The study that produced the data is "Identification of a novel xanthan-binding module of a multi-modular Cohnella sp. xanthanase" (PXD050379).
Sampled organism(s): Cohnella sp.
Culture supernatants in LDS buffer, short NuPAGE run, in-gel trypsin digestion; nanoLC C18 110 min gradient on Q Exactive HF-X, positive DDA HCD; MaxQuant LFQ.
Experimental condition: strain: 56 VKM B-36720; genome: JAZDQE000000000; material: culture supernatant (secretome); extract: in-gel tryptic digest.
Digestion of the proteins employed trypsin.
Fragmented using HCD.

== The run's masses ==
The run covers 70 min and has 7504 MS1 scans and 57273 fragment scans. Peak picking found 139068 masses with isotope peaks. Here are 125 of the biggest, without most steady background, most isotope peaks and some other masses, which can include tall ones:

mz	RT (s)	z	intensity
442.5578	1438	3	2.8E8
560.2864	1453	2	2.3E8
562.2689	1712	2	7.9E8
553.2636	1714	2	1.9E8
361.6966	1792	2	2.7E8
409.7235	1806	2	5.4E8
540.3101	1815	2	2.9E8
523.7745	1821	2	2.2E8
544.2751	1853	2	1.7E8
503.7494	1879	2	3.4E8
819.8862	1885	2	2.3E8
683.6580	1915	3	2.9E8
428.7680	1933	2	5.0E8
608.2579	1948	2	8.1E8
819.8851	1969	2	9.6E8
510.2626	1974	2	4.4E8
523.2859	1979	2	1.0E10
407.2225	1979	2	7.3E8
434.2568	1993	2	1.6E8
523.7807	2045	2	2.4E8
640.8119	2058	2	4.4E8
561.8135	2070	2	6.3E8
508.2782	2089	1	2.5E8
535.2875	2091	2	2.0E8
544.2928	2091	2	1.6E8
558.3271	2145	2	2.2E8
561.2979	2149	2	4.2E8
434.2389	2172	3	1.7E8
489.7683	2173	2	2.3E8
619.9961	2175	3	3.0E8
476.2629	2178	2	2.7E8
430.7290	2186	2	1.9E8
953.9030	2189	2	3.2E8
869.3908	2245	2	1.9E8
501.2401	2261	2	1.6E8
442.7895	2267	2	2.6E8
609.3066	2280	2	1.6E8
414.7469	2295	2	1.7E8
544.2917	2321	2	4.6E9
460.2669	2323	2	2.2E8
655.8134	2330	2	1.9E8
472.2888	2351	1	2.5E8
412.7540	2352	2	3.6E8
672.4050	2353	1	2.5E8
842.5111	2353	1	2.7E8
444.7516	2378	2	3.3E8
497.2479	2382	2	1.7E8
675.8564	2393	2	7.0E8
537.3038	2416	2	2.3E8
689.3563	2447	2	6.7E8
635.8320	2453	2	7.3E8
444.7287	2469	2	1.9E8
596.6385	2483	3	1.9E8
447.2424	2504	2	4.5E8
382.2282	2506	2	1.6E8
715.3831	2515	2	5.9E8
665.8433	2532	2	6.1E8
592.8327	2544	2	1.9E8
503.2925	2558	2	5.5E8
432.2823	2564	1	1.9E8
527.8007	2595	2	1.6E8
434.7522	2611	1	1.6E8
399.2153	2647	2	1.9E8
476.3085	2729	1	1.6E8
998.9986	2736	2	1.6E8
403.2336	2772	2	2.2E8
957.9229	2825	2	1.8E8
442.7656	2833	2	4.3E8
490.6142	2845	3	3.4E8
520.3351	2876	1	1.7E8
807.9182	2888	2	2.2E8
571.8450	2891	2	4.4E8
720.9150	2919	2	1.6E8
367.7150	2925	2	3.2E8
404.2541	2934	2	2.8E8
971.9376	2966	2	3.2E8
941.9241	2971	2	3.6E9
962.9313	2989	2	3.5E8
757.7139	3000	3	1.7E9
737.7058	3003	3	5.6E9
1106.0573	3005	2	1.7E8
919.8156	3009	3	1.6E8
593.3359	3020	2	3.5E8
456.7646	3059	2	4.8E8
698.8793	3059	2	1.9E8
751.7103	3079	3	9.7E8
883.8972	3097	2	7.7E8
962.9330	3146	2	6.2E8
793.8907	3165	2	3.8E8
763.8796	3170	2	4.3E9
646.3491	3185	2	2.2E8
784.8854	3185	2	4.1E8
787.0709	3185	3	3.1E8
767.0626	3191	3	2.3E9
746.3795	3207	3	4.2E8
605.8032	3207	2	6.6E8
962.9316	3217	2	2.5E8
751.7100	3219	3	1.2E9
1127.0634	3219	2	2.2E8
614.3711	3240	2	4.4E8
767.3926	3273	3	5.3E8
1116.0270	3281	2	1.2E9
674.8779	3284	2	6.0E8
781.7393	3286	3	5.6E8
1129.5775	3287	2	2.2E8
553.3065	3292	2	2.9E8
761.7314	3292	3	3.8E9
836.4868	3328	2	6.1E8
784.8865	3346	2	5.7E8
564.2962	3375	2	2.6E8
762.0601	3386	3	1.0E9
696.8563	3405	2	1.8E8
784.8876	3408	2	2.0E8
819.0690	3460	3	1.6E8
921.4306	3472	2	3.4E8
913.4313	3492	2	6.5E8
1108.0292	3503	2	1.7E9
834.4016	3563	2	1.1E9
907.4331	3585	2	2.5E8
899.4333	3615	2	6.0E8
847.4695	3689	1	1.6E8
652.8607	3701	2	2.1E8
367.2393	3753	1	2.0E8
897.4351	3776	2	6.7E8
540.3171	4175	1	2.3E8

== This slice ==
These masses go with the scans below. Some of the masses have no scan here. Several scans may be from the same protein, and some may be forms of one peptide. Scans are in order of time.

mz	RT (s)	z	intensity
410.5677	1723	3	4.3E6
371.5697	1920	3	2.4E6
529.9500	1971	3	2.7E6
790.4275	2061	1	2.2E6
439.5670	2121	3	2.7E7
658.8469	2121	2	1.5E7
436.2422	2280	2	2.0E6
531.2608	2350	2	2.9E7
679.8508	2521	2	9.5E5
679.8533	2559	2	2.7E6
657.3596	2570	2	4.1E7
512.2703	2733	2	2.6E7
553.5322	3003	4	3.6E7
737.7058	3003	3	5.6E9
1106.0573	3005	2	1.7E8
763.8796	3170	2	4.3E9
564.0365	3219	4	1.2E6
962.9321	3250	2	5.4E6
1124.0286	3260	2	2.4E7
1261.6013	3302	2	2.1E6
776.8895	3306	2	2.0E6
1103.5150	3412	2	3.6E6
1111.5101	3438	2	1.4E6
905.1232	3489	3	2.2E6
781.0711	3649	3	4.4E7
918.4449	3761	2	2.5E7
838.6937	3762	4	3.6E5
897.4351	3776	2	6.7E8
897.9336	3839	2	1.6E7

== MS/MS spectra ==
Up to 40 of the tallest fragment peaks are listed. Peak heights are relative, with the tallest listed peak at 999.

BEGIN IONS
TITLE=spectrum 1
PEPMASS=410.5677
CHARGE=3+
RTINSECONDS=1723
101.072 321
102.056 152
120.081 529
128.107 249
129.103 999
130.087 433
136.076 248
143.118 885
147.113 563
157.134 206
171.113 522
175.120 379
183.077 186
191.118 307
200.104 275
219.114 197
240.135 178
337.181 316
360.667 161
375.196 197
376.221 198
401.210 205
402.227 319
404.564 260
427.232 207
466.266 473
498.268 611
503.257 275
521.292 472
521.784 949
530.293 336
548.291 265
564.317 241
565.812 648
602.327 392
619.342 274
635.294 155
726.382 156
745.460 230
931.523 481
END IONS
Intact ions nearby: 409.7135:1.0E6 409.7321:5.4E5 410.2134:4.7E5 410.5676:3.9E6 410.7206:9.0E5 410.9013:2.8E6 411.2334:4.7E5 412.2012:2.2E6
Labelled peaks: [(147.11, "y1"), (376.22, "y3"), (619.34, "y5"), (427.23, "b3"), (498.27, "b4"), (726.38, "b6"), (129.10, "y1-H2O"), (130.09, "y1-NH3"), (128.11, "a1"), (404.56, "precursor-H2O(3+)"), (101.07, "imm(Q)")]
Hits:
#1 (ac)-LRDAIDKTQK: 0.70
#2 anything else: 0.30

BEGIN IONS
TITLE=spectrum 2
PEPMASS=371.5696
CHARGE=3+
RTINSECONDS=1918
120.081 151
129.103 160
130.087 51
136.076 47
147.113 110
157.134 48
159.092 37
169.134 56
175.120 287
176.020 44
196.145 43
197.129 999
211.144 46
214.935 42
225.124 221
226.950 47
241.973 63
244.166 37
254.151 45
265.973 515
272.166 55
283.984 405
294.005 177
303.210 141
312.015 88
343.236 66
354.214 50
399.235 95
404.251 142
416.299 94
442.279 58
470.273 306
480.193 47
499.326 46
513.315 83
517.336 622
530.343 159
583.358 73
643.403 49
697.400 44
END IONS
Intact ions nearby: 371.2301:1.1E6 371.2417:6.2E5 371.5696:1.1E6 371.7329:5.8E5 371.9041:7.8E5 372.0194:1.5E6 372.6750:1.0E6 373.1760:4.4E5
Labelled peaks: [(175.12, "y1"), (416.30, "y3"), (530.34, "y4"), (399.24, "b3"), (470.27, "b4"), (583.36, "b5"), (697.40, "b6"), (513.32, "y4-NH3"), (442.28, "a4")]
Hits:
#1 REIALNIKR: 0.99

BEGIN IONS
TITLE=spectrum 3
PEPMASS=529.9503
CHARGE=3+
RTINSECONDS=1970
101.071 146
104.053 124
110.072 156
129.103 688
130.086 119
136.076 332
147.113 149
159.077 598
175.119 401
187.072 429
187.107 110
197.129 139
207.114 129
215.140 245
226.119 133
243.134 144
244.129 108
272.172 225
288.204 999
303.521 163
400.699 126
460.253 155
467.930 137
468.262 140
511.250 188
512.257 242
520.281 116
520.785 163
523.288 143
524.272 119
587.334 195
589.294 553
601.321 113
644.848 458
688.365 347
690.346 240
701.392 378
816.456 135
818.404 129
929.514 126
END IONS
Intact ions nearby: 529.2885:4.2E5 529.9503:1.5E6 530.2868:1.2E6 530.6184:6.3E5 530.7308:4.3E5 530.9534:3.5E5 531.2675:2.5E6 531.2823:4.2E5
Labelled peaks: [(175.12, "y1"), (288.20, "y2"), (460.25, "y4"), (589.29, "y5"), (688.37, "y6"), (816.46, "y7"), (523.29, "y9(2+)"), (587.33, "y10(2+)"), (644.85, "y11(2+)"), (701.39, "y12(2+)"), (467.93, "y12(3+)"), (187.07, "b2"), (159.08, "a2"), (524.27, "precursor-NH3(3+)"), (244.13, "int. DK"), (101.07, "imm(Q)"), (468.26, "y12(3+) M+1")]
Hits:
#1 DAIDKTQKVEGDLR: 0.99

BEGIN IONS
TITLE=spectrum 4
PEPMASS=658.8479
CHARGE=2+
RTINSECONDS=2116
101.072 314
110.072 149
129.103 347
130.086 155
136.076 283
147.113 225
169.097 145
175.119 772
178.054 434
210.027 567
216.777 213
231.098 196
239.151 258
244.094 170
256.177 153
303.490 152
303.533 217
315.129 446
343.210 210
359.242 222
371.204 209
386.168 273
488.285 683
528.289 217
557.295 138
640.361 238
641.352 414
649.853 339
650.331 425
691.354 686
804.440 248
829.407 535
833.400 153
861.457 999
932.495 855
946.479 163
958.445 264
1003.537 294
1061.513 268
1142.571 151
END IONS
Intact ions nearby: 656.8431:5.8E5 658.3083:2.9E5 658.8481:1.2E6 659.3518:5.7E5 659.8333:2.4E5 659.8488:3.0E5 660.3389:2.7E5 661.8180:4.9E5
Labelled peaks: [(175.12, "y1"), (359.24, "y3"), (488.29, "y4"), (833.40, "y7"), (946.48, "y8"), (1061.51, "y9"), (256.18, "b2"), (371.20, "b3"), (829.41, "b7"), (958.45, "b8"), (1142.57, "b10"), (239.15, "b2-NH3"), (343.21, "a3"), (650.33, "precursor-NH3(2+)")]
Hits:
#1 VRDLTEDELAR: 0.99

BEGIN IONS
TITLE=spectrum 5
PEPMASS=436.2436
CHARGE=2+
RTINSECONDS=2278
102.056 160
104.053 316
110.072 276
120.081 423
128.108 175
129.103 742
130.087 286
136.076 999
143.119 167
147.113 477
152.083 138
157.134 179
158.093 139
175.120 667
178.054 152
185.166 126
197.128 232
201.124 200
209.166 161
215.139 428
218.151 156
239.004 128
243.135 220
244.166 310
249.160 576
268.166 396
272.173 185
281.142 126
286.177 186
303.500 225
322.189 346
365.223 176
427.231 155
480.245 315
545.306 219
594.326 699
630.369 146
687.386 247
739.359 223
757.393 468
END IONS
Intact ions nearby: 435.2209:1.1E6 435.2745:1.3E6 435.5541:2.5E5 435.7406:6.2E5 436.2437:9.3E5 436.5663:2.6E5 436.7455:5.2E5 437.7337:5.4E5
Labelled peaks: no assignments
Hits: unassigned

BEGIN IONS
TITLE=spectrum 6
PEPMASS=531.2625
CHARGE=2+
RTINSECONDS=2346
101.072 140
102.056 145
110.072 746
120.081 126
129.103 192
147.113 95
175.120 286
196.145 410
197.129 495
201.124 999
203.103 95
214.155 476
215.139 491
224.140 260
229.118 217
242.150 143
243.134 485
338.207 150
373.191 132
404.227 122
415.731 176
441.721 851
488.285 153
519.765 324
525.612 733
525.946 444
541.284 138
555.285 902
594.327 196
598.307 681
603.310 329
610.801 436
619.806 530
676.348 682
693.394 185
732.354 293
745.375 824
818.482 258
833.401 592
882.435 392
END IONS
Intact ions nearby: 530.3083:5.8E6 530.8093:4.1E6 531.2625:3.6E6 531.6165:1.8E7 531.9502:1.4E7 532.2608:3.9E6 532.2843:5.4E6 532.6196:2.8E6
Compared with scan 4, the neutral mass is about 255.17 Da lighter. Recurring here: scan 4's y1, y4 and y7.
Labelled peaks: [(175.12, "y1"), (488.29, "y4"), (603.31, "y5"), (732.35, "y6"), (833.40, "y7"), (229.12, "b2"), (201.12, "a2"), (102.06, "imm(E)")]
Hits:
#1 DLTEDELAR: 0.99

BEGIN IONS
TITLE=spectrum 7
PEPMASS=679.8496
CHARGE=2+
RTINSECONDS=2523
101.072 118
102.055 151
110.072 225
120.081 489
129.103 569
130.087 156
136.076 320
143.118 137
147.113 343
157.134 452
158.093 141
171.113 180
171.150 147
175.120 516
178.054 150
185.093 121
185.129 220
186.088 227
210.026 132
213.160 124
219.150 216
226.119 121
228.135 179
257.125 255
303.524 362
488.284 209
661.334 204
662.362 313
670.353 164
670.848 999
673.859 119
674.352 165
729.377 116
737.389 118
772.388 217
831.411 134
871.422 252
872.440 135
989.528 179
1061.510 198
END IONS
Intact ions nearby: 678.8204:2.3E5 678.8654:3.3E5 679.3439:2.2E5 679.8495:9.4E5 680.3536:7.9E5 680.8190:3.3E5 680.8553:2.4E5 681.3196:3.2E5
Labelled peaks: no assignments
Hits: not identified

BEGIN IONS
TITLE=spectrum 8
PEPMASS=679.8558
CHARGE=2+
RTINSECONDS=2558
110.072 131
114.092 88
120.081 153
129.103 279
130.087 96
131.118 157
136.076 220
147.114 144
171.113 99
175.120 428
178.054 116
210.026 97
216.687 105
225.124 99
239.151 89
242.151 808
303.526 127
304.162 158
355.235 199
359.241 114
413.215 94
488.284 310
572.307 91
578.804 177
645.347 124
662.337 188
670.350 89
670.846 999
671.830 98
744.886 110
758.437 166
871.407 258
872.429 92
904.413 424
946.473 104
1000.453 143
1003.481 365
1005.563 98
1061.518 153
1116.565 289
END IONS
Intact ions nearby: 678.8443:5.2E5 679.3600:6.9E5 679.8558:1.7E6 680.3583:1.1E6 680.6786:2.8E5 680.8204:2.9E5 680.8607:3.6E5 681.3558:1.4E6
Against scan 4, this peptide measures about 42.02 Da heavier. Recurring here: scan 4's y1, y3, y4, y8 and y9. Moved by the same mass: that scan's b3 to 413.22, b7 to 871.41, b8 to 1000.45.
Labelled peaks: [(175.12, "y1"), (359.24, "y3"), (488.28, "y4"), (946.47, "y8"), (1061.52, "y9"), (413.22, "b3"), (871.41, "b7"), (1000.45, "b8"), (114.09, "a1"), (670.85, "precursor-H2O(2+)")]
Hits:
#1 (ac)-VRDLTEDELAR: 0.60
#2 anything else: 0.40

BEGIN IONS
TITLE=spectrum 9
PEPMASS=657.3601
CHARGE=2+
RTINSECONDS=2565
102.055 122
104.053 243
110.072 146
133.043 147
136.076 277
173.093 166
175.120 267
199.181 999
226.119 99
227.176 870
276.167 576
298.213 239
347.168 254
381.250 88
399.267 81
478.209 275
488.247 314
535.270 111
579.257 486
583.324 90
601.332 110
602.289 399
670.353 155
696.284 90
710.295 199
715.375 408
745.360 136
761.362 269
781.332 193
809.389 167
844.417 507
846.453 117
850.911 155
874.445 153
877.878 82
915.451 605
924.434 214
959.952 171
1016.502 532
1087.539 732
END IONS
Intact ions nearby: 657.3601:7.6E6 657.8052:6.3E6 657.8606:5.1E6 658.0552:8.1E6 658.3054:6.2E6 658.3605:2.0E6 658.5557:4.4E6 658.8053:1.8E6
Labelled peaks: [(175.12, "y1"), (276.17, "y2"), (488.25, "y4"), (602.29, "y5"), (715.38, "y6"), (844.42, "y7"), (915.45, "y8"), (1016.50, "y9"), (1087.54, "y10"), (227.18, "b2"), (298.21, "b3"), (535.27, "y10-H2O(2+)"), (381.25, "b4-H2O"), (199.18, "a2"), (173.09, "int. AT"), (102.06, "imm(E)")]
Hits:
#1 LLATAEINPDTR: 0.99
Looks chimeric with: RLETTC(cam)IYVTHDQTEAMTMGDR (4+), giving y3 347.17, y4 478.21, y5 579.26, b5 601.33, y6 710.30, b6 761.36, y7 781.33, b7 874.45

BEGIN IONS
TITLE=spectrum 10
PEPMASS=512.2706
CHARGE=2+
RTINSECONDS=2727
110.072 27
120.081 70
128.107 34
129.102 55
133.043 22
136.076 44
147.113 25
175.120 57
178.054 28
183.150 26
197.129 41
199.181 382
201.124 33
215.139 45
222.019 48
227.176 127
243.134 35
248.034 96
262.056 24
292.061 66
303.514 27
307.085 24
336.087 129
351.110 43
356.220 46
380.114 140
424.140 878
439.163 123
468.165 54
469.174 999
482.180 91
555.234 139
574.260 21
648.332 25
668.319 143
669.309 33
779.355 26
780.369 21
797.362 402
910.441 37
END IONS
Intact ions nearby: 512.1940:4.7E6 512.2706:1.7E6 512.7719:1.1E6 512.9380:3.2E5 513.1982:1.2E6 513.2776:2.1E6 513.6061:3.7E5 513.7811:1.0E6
Labelled peaks: [(175.12, "y1"), (555.23, "y4"), (668.32, "y5"), (797.36, "y6"), (910.44, "y7"), (227.18, "b2"), (356.22, "b3"), (779.36, "y6-H2O"), (199.18, "a2"), (133.04, "imm(C(cam))"), (136.08, "imm(Y)")]
Hits:
#1 LIEIGC(cam)YR: 0.99

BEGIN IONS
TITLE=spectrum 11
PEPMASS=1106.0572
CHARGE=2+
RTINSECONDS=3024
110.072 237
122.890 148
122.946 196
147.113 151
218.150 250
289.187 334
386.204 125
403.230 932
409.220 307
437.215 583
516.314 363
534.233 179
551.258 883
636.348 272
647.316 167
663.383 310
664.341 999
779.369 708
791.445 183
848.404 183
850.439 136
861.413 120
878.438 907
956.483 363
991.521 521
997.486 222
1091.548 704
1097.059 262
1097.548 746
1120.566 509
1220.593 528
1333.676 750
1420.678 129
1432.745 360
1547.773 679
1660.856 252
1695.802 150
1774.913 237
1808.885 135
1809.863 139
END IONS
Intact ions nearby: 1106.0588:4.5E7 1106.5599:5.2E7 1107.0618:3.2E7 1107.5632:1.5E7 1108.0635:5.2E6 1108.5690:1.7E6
Labelled peaks: [(147.11, "y1"), (218.15, "y2"), (289.19, "y3"), (403.23, "y4"), (516.31, "y5"), (663.38, "y6"), (791.45, "y7"), (1091.55, "y10"), (1220.59, "y11"), (1333.68, "y12"), (1432.75, "y13"), (1547.77, "y14"), (1660.86, "y15"), (1774.91, "y16"), (956.48, "y17(2+)"), (437.22, "b4"), (551.26, "b5"), (664.34, "b6"), (779.37, "b7"), (878.44, "b8"), (991.52, "b9"), (1120.57, "b10"), (1420.68, "b13"), (1695.80, "b15"), (848.40, "b15(2+)"), (1808.89, "b16"), (997.49, "b18(2+)"), (386.20, "y4-NH3"), (534.23, "b5-NH3"), (647.32, "b6-NH3"), (861.41, "b8-NH3"), (409.22, "a4"), (636.35, "a6"), (850.44, "a8"), (1097.06, "precursor-H2O(2+)"), (1097.55, "precursor-NH3(2+)"), (110.07, "imm(H)")]
Hits:
#1 LGEHNIDVLEGNEQFINAAK: 0.99

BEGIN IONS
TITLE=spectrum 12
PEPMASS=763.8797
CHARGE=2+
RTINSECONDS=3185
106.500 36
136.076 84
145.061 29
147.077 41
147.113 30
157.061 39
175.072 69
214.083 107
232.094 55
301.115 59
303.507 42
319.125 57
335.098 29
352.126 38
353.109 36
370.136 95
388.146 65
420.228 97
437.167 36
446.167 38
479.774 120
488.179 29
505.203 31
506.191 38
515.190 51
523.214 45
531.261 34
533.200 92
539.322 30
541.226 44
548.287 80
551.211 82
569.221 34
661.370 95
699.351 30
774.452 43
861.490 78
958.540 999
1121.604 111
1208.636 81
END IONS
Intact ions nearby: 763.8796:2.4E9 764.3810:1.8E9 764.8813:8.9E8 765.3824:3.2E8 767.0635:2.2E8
Labelled peaks: [(147.11, "y1"), (420.23, "y3"), (548.29, "y4"), (661.37, "y5"), (774.45, "y6"), (861.49, "y7"), (958.54, "y8"), (479.77, "y8(2+)"), (1121.60, "y9"), (1208.64, "y10"), (175.07, "b2"), (232.09, "b3"), (319.13, "b4"), (569.22, "b6"), (531.26, "y4-NH3"), (157.06, "b2-H2O"), (214.08, "b3-H2O"), (301.12, "b4-H2O"), (388.15, "b5-H2O"), (551.21, "b6-H2O"), (147.08, "a2"), (541.23, "a6"), (145.06, "int. SG"), (539.32, "int. PSLLQ"), (699.35, "int. PSLLQC(cam)"), (136.08, "imm(Y)")]
Hits:
#1 SSGSSYPSLLQC(cam)LK: 0.99

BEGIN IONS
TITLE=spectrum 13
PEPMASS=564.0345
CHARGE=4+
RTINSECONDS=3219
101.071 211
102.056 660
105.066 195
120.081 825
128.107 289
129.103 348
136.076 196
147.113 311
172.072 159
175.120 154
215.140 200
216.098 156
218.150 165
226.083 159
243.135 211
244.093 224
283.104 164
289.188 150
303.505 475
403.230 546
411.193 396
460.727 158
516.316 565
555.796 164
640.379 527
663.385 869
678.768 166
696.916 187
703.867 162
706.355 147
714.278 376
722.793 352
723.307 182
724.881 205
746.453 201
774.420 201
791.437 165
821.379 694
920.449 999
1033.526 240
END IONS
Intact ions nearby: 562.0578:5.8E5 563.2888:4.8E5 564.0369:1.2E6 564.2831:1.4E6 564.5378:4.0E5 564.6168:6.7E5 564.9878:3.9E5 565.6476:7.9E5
Compared with scan 11, this peptide measures about 42.01 Da heavier. The peaks in common include scan 11's y1, y2, y3, y4, y5, y6 and y7. Shifted by that mass: scan 11's b6 to 706.36, b7 to 821.38, b8 to 920.45, b9 to 1033.53.
Labelled peaks: [(147.11, "y1"), (218.15, "y2"), (289.19, "y3"), (403.23, "y4"), (516.32, "y5"), (663.39, "y6"), (791.44, "y7"), (706.36, "b6"), (821.38, "b7"), (411.19, "b7(2+)"), (920.45, "b8"), (460.73, "b8(2+)"), (1033.53, "b9"), (129.10, "y1-H2O"), (774.42, "y7-NH3"), (128.11, "a1"), (172.07, "int. GN"), (215.14, "int. LE-CO"), (216.10, "int. NE-CO"), (226.08, "int. NE-H2O"), (243.14, "int. LE"), (244.09, "int. NE"), (101.07, "imm(Q)"), (102.06, "imm(E)"), (120.08, "imm(F)")]
Hits:
#1 (ac)-LGEHNIDVLEGNEQFINAAK: 0.55
#2 anything else: 0.45

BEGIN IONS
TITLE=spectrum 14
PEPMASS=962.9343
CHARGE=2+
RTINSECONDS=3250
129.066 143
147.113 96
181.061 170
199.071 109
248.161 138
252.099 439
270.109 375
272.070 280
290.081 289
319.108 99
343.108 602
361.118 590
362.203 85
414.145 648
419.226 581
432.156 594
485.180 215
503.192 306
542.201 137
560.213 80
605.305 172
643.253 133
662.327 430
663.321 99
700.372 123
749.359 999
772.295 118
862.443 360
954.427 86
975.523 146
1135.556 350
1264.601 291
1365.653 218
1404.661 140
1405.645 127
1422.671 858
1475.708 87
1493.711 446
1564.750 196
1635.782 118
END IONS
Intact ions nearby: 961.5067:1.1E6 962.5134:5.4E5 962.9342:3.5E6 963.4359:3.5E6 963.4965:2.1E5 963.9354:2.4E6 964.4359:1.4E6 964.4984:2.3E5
Labelled peaks: [(147.11, "y1"), (248.16, "y2"), (362.20, "y3"), (419.23, "y4"), (605.31, "y5"), (662.33, "y6"), (749.36, "y7"), (862.44, "y8"), (975.52, "y9"), (1135.56, "y10"), (1264.60, "y11"), (1365.65, "y12"), (1422.67, "y13"), (1493.71, "y14"), (1564.75, "y15"), (1635.78, "y16"), (290.08, "b2"), (361.12, "b3"), (432.16, "b4"), (503.19, "b5"), (560.21, "b6"), (1404.66, "y13-H2O"), (1405.65, "y13-NH3"), (1475.71, "y14-H2O"), (272.07, "b2-H2O"), (343.11, "b3-H2O"), (414.15, "b4-H2O"), (485.18, "b5-H2O"), (542.20, "b6-H2O"), (643.25, "b7-H2O"), (772.30, "b8-H2O"), (954.43, "precursor-NH3(2+)"), (129.07, "int. AG")]
Hits:
#1 (ac)-SC(cam)AAAGTEC(cam)LISGWGNTK: 0.45
#2 anything else: 0.55

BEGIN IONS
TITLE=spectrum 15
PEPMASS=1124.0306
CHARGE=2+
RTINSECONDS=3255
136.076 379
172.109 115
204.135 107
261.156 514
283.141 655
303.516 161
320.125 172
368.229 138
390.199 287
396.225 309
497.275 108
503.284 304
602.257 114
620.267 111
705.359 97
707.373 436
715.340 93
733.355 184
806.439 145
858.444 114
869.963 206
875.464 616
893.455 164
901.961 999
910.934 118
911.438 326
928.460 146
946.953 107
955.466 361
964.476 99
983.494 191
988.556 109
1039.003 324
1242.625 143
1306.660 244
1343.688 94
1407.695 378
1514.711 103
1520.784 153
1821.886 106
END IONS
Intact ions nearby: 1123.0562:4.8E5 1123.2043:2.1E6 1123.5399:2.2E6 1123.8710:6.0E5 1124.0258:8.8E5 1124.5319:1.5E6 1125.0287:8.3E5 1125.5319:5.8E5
Labelled peaks: [(204.14, "y2"), (261.16, "y3"), (390.20, "y4"), (503.28, "y5"), (707.37, "y7"), (806.44, "y8"), (1514.71, "y14"), (955.47, "y18(2+)"), (620.27, "b6"), (733.36, "b7"), (946.95, "y18-NH3(2+)"), (320.13, "b3-H2O"), (602.26, "b6-H2O"), (715.34, "b7-H2O"), (705.36, "a7"), (283.14, "int. PGQ"), (396.23, "int. PGQI"), (497.28, "int. PGQIT"), (136.08, "imm(Y)")]
Hits:
#1 SSYPGQITGNM(diox)IC(cam)VGFLEGGK: 0.40
#2 anything else: 0.60

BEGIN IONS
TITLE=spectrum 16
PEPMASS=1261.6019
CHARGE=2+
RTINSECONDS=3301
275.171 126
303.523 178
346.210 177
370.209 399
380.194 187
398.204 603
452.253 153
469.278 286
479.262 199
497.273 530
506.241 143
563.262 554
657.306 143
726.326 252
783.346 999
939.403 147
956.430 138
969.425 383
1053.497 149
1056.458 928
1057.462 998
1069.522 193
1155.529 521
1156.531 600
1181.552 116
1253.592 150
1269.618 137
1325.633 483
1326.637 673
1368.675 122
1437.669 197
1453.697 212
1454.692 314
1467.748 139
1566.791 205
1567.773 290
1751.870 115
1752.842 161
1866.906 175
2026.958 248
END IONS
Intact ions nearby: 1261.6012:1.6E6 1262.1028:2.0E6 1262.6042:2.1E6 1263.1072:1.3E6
Labelled peaks: [(275.17, "y2"), (346.21, "y3"), (506.24, "y4"), (563.26, "y5"), (726.33, "y6"), (783.35, "y7"), (969.43, "y8"), (1056.46, "y9"), (1155.53, "y10"), (1325.63, "y12"), (1453.70, "y13"), (1566.79, "y14"), (1751.87, "y16"), (398.20, "b5"), (497.27, "b6"), (657.31, "b7"), (956.43, "b10"), (1069.52, "b11"), (380.19, "b5-H2O"), (479.26, "b6-H2O"), (939.40, "b10-NH3"), (370.21, "a5"), (469.28, "a6"), (1057.46, "y9 M+1"), (1156.53, "y10 M+1"), (1326.64, "y12 M+1"), (1454.69, "y13 M+1")]
Hits:
#1 SGGPVVC(cam)NGQLQGIVSWGYGC(cam)AQK: 0.99

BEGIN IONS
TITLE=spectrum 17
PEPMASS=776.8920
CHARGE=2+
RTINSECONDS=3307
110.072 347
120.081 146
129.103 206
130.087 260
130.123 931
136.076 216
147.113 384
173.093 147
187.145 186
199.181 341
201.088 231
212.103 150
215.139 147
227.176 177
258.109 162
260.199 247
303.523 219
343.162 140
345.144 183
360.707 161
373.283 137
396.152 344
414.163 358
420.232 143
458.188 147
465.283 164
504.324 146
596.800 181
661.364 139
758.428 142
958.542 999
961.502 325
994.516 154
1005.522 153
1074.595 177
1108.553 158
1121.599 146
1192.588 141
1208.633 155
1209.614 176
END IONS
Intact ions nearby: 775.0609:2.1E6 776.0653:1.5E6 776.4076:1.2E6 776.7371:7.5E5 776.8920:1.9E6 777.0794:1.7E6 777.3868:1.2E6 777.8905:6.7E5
Relative to scan 12, the neutral mass is about 26.02 Da heavier. Recurring here: scan 12's y1, y3, y5, y8, y9 and y10. Moved by the same mass: scan 12's b4 to 345.14.
Labelled peaks: [(147.11, "y1"), (260.20, "y2"), (420.23, "y3"), (661.36, "y5"), (958.54, "y8"), (1121.60, "y9"), (1208.63, "y10"), (201.09, "b2"), (258.11, "b3"), (345.14, "b4"), (129.10, "y1-H2O"), (130.09, "y1-NH3"), (414.16, "b5-H2O"), (173.09, "a2"), (136.08, "imm(Y)")]
Hits:
#1 (+26)-SSGSSYPSLLQC(cam)LK: 0.85
#2 anything else: 0.15

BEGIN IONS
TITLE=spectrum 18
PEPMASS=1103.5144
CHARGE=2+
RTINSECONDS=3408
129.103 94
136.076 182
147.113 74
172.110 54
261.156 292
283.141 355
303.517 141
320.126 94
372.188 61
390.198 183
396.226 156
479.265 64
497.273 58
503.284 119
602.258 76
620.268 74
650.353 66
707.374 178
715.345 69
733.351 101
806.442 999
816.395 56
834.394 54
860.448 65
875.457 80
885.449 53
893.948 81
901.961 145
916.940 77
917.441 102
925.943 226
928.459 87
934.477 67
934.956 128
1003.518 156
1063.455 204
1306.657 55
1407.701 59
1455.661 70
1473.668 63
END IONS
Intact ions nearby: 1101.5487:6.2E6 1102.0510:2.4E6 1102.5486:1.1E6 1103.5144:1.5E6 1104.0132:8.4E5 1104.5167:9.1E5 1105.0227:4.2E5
Labelled peaks: [(147.11, "y1"), (261.16, "y3"), (390.20, "y4"), (503.28, "y5"), (650.35, "y6"), (707.37, "y7"), (806.44, "y8"), (1473.67, "y14"), (934.96, "y18(2+)"), (620.27, "b6"), (733.35, "b7"), (834.39, "b8"), (129.10, "y1-H2O"), (372.19, "y4-H2O"), (1455.66, "y14-H2O"), (925.94, "y18-H2O(2+)"), (320.13, "b3-H2O"), (602.26, "b6-H2O"), (715.35, "b7-H2O"), (816.40, "b8-H2O"), (283.14, "int. PGQ"), (396.23, "int. PGQI"), (497.27, "int. PGQIT"), (136.08, "imm(Y)")]
Hits:
#1 SSYPGQITGNMIC(triox)VGFLEGGK: 0.80
#2 anything else: 0.20

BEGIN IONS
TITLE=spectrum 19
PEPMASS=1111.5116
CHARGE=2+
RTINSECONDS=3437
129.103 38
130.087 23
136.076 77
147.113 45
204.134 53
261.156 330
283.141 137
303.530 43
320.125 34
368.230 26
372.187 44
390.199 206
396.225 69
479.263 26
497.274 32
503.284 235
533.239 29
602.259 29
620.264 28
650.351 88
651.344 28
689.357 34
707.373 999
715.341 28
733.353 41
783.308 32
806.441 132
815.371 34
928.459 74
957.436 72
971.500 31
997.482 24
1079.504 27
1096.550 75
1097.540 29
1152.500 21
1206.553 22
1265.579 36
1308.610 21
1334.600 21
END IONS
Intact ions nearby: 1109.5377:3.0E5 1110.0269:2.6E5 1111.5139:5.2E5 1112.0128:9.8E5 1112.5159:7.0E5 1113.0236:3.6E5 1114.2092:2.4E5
Labelled peaks: [(147.11, "y1"), (204.13, "y2"), (261.16, "y3"), (390.20, "y4"), (503.28, "y5"), (650.35, "y6"), (707.37, "y7"), (806.44, "y8"), (957.44, "y9"), (620.26, "b6"), (733.35, "b7"), (1152.50, "b11"), (1265.58, "b12"), (129.10, "y1-H2O"), (130.09, "y1-NH3"), (372.19, "y4-H2O"), (689.36, "y7-H2O"), (320.13, "b3-H2O"), (602.26, "b6-H2O"), (715.34, "b7-H2O"), (1079.50, "precursor-CH4SO(2+)"), (283.14, "int. PGQ"), (396.23, "int. PGQI"), (497.27, "int. PGQIT"), (136.08, "imm(Y)")]
Hits:
#1 SSYPGQITGNM(ox)IC(triox)VGFLEGGK: 0.90

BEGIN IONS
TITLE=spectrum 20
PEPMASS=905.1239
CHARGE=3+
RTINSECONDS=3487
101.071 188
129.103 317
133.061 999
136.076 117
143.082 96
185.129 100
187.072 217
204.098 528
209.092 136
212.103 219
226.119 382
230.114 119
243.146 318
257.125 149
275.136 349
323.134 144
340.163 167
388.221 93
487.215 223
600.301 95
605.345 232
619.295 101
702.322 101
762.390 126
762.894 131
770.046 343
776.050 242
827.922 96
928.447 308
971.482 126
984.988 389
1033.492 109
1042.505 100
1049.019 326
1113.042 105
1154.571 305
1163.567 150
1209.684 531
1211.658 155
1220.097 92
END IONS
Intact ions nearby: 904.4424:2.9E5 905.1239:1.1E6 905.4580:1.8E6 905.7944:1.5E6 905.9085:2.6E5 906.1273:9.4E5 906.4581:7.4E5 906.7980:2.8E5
Labelled peaks: [(133.06, "y1"), (204.10, "y2"), (275.14, "y3"), (388.22, "y4"), (243.15, "b2"), (762.39, "b13(2+)"), (928.45, "b15(2+)"), (984.99, "b16(2+)"), (1049.02, "b17(2+)"), (1113.04, "b18(2+)"), (1163.57, "b19(2+)"), (187.07, "y2-NH3"), (257.13, "y3-H2O"), (600.30, "y6-NH3"), (226.12, "b2-NH3"), (1154.57, "b19-H2O(2+)"), (143.08, "int. AA"), (185.13, "int. IA"), (212.10, "int. QT-H2O"), (230.11, "int. QT"), (101.07, "imm(Q)"), (136.08, "imm(Y)"), (762.89, "b13(2+) M+1")]
Hits:
#1 NKPGVYTKVC(cam)NYVNW(diox)IQQTIAAN: 0.40
#2 anything else: 0.60

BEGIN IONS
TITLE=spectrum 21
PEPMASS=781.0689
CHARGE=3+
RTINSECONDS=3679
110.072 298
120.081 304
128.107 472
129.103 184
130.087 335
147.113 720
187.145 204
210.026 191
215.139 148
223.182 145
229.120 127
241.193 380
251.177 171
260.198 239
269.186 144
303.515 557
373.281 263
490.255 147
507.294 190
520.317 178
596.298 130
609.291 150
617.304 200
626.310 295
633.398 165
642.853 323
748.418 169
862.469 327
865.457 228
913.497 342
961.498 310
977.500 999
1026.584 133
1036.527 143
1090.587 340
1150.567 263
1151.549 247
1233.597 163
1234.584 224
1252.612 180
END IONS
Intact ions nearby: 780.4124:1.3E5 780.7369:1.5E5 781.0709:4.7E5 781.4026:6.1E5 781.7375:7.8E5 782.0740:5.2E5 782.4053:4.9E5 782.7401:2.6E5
Labelled peaks: [(147.11, "y1"), (260.20, "y2"), (373.28, "y3"), (187.15, "y3(2+)"), (520.32, "y4"), (633.40, "y5"), (862.47, "y7"), (977.50, "y8"), (1090.59, "y9"), (269.19, "b2"), (507.29, "b4"), (865.46, "b7"), (490.26, "b8(2+)"), (1036.53, "b9"), (1150.57, "b10"), (626.31, "b11(2+)"), (129.10, "y1-H2O"), (130.09, "y1-NH3"), (913.50, "y8-CH4SO"), (1026.58, "y9-CH4SO"), (251.18, "b2-H2O"), (961.50, "b8-H2O"), (1233.60, "b11-H2O"), (1234.58, "b11-NH3"), (617.30, "b11-H2O(2+)"), (128.11, "a1"), (241.19, "a2"), (215.14, "int. IT"), (229.12, "int. LD"), (110.07, "imm(H)"), (120.08, "imm(F)")]
Hits:
#1 (ac)-IITHPNFNGNTLDNDIM(ox)LIK: 0.75
#2 anything else: 0.25

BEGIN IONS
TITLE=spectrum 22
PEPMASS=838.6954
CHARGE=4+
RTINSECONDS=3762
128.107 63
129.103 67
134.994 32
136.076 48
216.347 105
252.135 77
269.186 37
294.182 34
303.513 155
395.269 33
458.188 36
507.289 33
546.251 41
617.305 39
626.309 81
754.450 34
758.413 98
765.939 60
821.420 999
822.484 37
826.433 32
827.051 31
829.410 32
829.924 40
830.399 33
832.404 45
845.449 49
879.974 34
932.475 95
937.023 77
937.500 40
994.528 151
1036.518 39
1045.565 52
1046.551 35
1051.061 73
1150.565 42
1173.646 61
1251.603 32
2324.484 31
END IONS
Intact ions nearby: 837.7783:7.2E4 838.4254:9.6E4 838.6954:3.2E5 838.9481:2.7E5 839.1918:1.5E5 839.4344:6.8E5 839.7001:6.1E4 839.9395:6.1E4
Labelled peaks: [(758.41, "y7"), (845.45, "y8"), (932.48, "y9"), (1045.57, "y10"), (1173.65, "y11"), (765.94, "y14(2+)"), (822.48, "y15(2+)"), (937.02, "y17(2+)"), (994.53, "y18(2+)"), (1051.06, "y19(2+)"), (269.19, "b2"), (507.29, "b4"), (1036.52, "b9"), (1150.57, "b10"), (1251.60, "b11"), (626.31, "b11(2+)"), (617.31, "b11-H2O(2+)"), (128.11, "a1"), (458.19, "int. LDND")]
Hits:
#1 (ac)-IITHPNFNGNTLDNDIMLIKLSSPATLNSR: 0.40
#2 anything else: 0.60

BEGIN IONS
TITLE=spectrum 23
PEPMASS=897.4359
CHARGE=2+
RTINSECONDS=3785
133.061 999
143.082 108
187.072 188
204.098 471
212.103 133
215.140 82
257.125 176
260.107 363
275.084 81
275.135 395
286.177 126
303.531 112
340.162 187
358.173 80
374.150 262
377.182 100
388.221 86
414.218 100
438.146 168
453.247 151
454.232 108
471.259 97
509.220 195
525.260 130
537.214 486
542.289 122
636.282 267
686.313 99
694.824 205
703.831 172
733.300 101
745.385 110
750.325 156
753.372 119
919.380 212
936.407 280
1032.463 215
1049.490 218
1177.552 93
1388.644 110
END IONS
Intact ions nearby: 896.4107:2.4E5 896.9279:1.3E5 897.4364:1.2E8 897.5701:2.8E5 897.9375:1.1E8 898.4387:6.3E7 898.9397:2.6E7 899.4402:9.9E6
Labelled peaks: [(133.06, "y1"), (204.10, "y2"), (275.14, "y3"), (388.22, "y4"), (745.39, "y7"), (260.11, "b2"), (374.15, "b3"), (537.21, "b4"), (636.28, "b5"), (750.33, "b6"), (936.41, "b7"), (1049.49, "b8"), (1177.55, "b9"), (187.07, "y2-NH3"), (257.13, "y3-H2O"), (471.26, "y5-H2O"), (733.30, "b6-NH3"), (919.38, "b7-NH3"), (1032.46, "b8-NH3"), (1388.64, "b11-H2O"), (509.22, "a4"), (143.08, "int. AA"), (215.14, "int. TI"), (275.08, "int. C(cam)N"), (286.18, "int. TIA"), (340.16, "int. QQT-H2O"), (358.17, "int. QQT"), (377.18, "int. NYV"), (438.15, "int. C(cam)NY")]
Hits:
#1 VC(cam)NYVNWIQQTIAAN: 0.99

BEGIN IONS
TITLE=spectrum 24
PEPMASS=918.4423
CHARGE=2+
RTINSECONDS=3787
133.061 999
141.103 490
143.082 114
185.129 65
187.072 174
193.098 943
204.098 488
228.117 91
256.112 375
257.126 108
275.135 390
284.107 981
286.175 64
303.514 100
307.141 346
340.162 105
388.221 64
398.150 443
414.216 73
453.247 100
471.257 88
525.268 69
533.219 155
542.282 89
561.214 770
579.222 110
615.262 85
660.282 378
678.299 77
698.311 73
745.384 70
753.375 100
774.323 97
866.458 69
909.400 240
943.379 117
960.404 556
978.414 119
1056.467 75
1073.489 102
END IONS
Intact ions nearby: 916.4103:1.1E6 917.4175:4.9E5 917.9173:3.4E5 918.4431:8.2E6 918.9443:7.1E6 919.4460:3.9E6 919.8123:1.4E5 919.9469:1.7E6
Labelled peaks: [(133.06, "y1"), (204.10, "y2"), (275.14, "y3"), (388.22, "y4"), (745.38, "y7"), (579.22, "b4"), (678.30, "b5"), (978.41, "b7"), (187.07, "y2-NH3"), (257.13, "y3-H2O"), (471.26, "y5-H2O"), (284.11, "b2-H2O"), (398.15, "b3-H2O"), (561.21, "b4-H2O"), (660.28, "b5-H2O"), (774.32, "b6-H2O"), (960.40, "b7-H2O"), (1073.49, "b8-H2O"), (143.08, "int. AA"), (185.13, "int. IA"), (286.18, "int. TIA"), (414.22, "int. NWI")]
Hits:
#1 (ac)-VC(cam)NYVNWIQQTIAAN: 0.30
#2 anything else: 0.70

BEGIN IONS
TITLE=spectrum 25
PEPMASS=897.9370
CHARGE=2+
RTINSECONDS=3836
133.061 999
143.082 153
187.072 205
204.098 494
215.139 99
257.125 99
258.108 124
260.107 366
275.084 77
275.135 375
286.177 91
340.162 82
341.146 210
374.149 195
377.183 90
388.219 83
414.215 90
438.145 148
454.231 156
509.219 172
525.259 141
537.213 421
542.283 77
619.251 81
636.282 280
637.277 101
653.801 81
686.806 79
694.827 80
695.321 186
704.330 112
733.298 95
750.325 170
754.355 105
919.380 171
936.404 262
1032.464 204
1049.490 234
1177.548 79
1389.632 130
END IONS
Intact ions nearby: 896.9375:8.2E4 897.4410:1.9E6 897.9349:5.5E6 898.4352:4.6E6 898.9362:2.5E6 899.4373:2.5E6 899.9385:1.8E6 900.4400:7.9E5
Against scan 23, the neutral mass is about 1.00 Da heavier. Recurring here: that scan's b6, b7, b8, b9, y1, y2, y3 and y4.
Labelled peaks: [(133.06, "y1"), (204.10, "y2"), (275.14, "y3"), (388.22, "y4"), (260.11, "b2"), (374.15, "b3"), (537.21, "b4"), (636.28, "b5"), (750.33, "b6"), (936.40, "b7"), (1049.49, "b8"), (1177.55, "b9"), (187.07, "y2-NH3"), (257.13, "y3-H2O"), (258.11, "y3-NH3"), (619.25, "b5-NH3"), (733.30, "b6-NH3"), (919.38, "b7-NH3"), (1032.46, "b8-NH3"), (1389.63, "b11-H2O"), (509.22, "a4"), (143.08, "int. AA"), (215.14, "int. TI"), (286.18, "int. TIA"), (377.18, "int. NYV"), (414.22, "int. NWI"), (438.15, "int. C(cam)NY")]
Hits:
#1 VC(cam)NYVNWIQQ(deam)TIAAN: 0.55
#2 VC(cam)NYVNWIQQTIAAN with an M+1 precursor: 0.40
A deamidated peptide is hard to tell from a heavier isotope of the unmodified one.

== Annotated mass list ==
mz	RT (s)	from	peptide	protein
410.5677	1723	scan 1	(ac)-LRDAIDKTQK (uncertain)	rpsM, if the peptide is right
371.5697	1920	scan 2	REIALNIKR	rpsM
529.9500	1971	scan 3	DAIDKTQKVEGDLR	rpsM
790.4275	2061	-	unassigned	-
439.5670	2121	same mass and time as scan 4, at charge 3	VRDLTEDELAR	rpsM
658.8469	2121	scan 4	VRDLTEDELAR	rpsM
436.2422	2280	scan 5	unassigned	-
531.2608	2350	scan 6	DLTEDELAR	rpsM
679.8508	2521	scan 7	unassigned	-
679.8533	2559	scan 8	(ac)-VRDLTEDELAR (uncertain)	rpsM, if the peptide is right
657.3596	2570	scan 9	LLATAEINPDTR	rpsM
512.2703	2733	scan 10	LIEIGC(cam)YR	rpsM
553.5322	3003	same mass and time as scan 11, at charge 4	LGEHNIDVLEGNEQFINAAK	Trypsin (P00761) of Sus scrofa, a contaminant
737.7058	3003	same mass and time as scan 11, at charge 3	LGEHNIDVLEGNEQFINAAK	Trypsin (P00761) of Sus scrofa, a contaminant
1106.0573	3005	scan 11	LGEHNIDVLEGNEQFINAAK	Trypsin (P00761) of Sus scrofa, a contaminant
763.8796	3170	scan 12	SSGSSYPSLLQC(cam)LK	Trypsin (P00761) of Sus scrofa, a contaminant
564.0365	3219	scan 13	(ac)-LGEHNIDVLEGNEQFINAAK (uncertain)	Trypsin (P00761) of Sus scrofa, a contaminant, if the peptide is right
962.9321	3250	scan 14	(ac)-SC(cam)AAAGTEC(cam)LISGWGNTK (only a guess)	Trypsin (P00761) of Sus scrofa, a contaminant, if the peptide is right
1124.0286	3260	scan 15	SSYPGQITGNM(diox)IC(cam)VGFLEGGK (only a guess)	Trypsin (P00761) of Sus scrofa, a contaminant, if the peptide is right
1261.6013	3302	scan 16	SGGPVVC(cam)NGQLQGIVSWGYGC(cam)AQK	Trypsin (P00761) of Sus scrofa, a contaminant
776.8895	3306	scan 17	(+26)-SSGSSYPSLLQC(cam)LK	Trypsin (P00761) of Sus scrofa, a contaminant
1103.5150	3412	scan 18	SSYPGQITGNMIC(triox)VGFLEGGK (uncertain)	Trypsin (P00761) of Sus scrofa, a contaminant, if the peptide is right
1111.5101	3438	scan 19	SSYPGQITGNM(ox)IC(triox)VGFLEGGK	Trypsin (P00761) of Sus scrofa, a contaminant
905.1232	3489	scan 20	NKPGVYTKVC(cam)NYVNW(diox)IQQTIAAN (only a guess)	Trypsin (P00761) of Sus scrofa, a contaminant, if the peptide is right
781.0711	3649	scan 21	(ac)-IITHPNFNGNTLDNDIM(ox)LIK (uncertain)	Trypsin (P00761) of Sus scrofa, a contaminant, if the peptide is right
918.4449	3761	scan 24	(ac)-VC(cam)NYVNWIQQTIAAN (only a guess)	Trypsin (P00761) of Sus scrofa, a contaminant, if the peptide is right
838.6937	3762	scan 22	(ac)-IITHPNFNGNTLDNDIMLIKLSSPATLNSR (only a guess)	Trypsin (P00761) of Sus scrofa, a contaminant, if the peptide is right
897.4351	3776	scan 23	VC(cam)NYVNWIQQTIAAN	Trypsin (P00761) of Sus scrofa, a contaminant
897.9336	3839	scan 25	VC(cam)NYVNWIQQ(deam)TIAAN (uncertain)	Trypsin (P00761) of Sus scrofa, a contaminant

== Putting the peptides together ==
- Scans 2, 3, 4, 6, 9 and 10: 6 peptides of Small ribosomal subunit protein uS13 (rpsM, A0ABT6T9C0, Cohnella hashimotonis). These scans cover residues 33-55 and 58-88 of its 122 residues. Scans 1 and 8 may belong here too.
- Scans 11, 12, 16, 17, 19, 23 and 25: 5 peptides of Trypsin (P00761, Sus scrofa), a common contaminant. These scans cover residues 58-77, 134-147, 158-178, 185-208 and 217-231 of its 231 residues. Scans 13, 14, 15, 18, 20, 21, 22 and 24 may belong here too.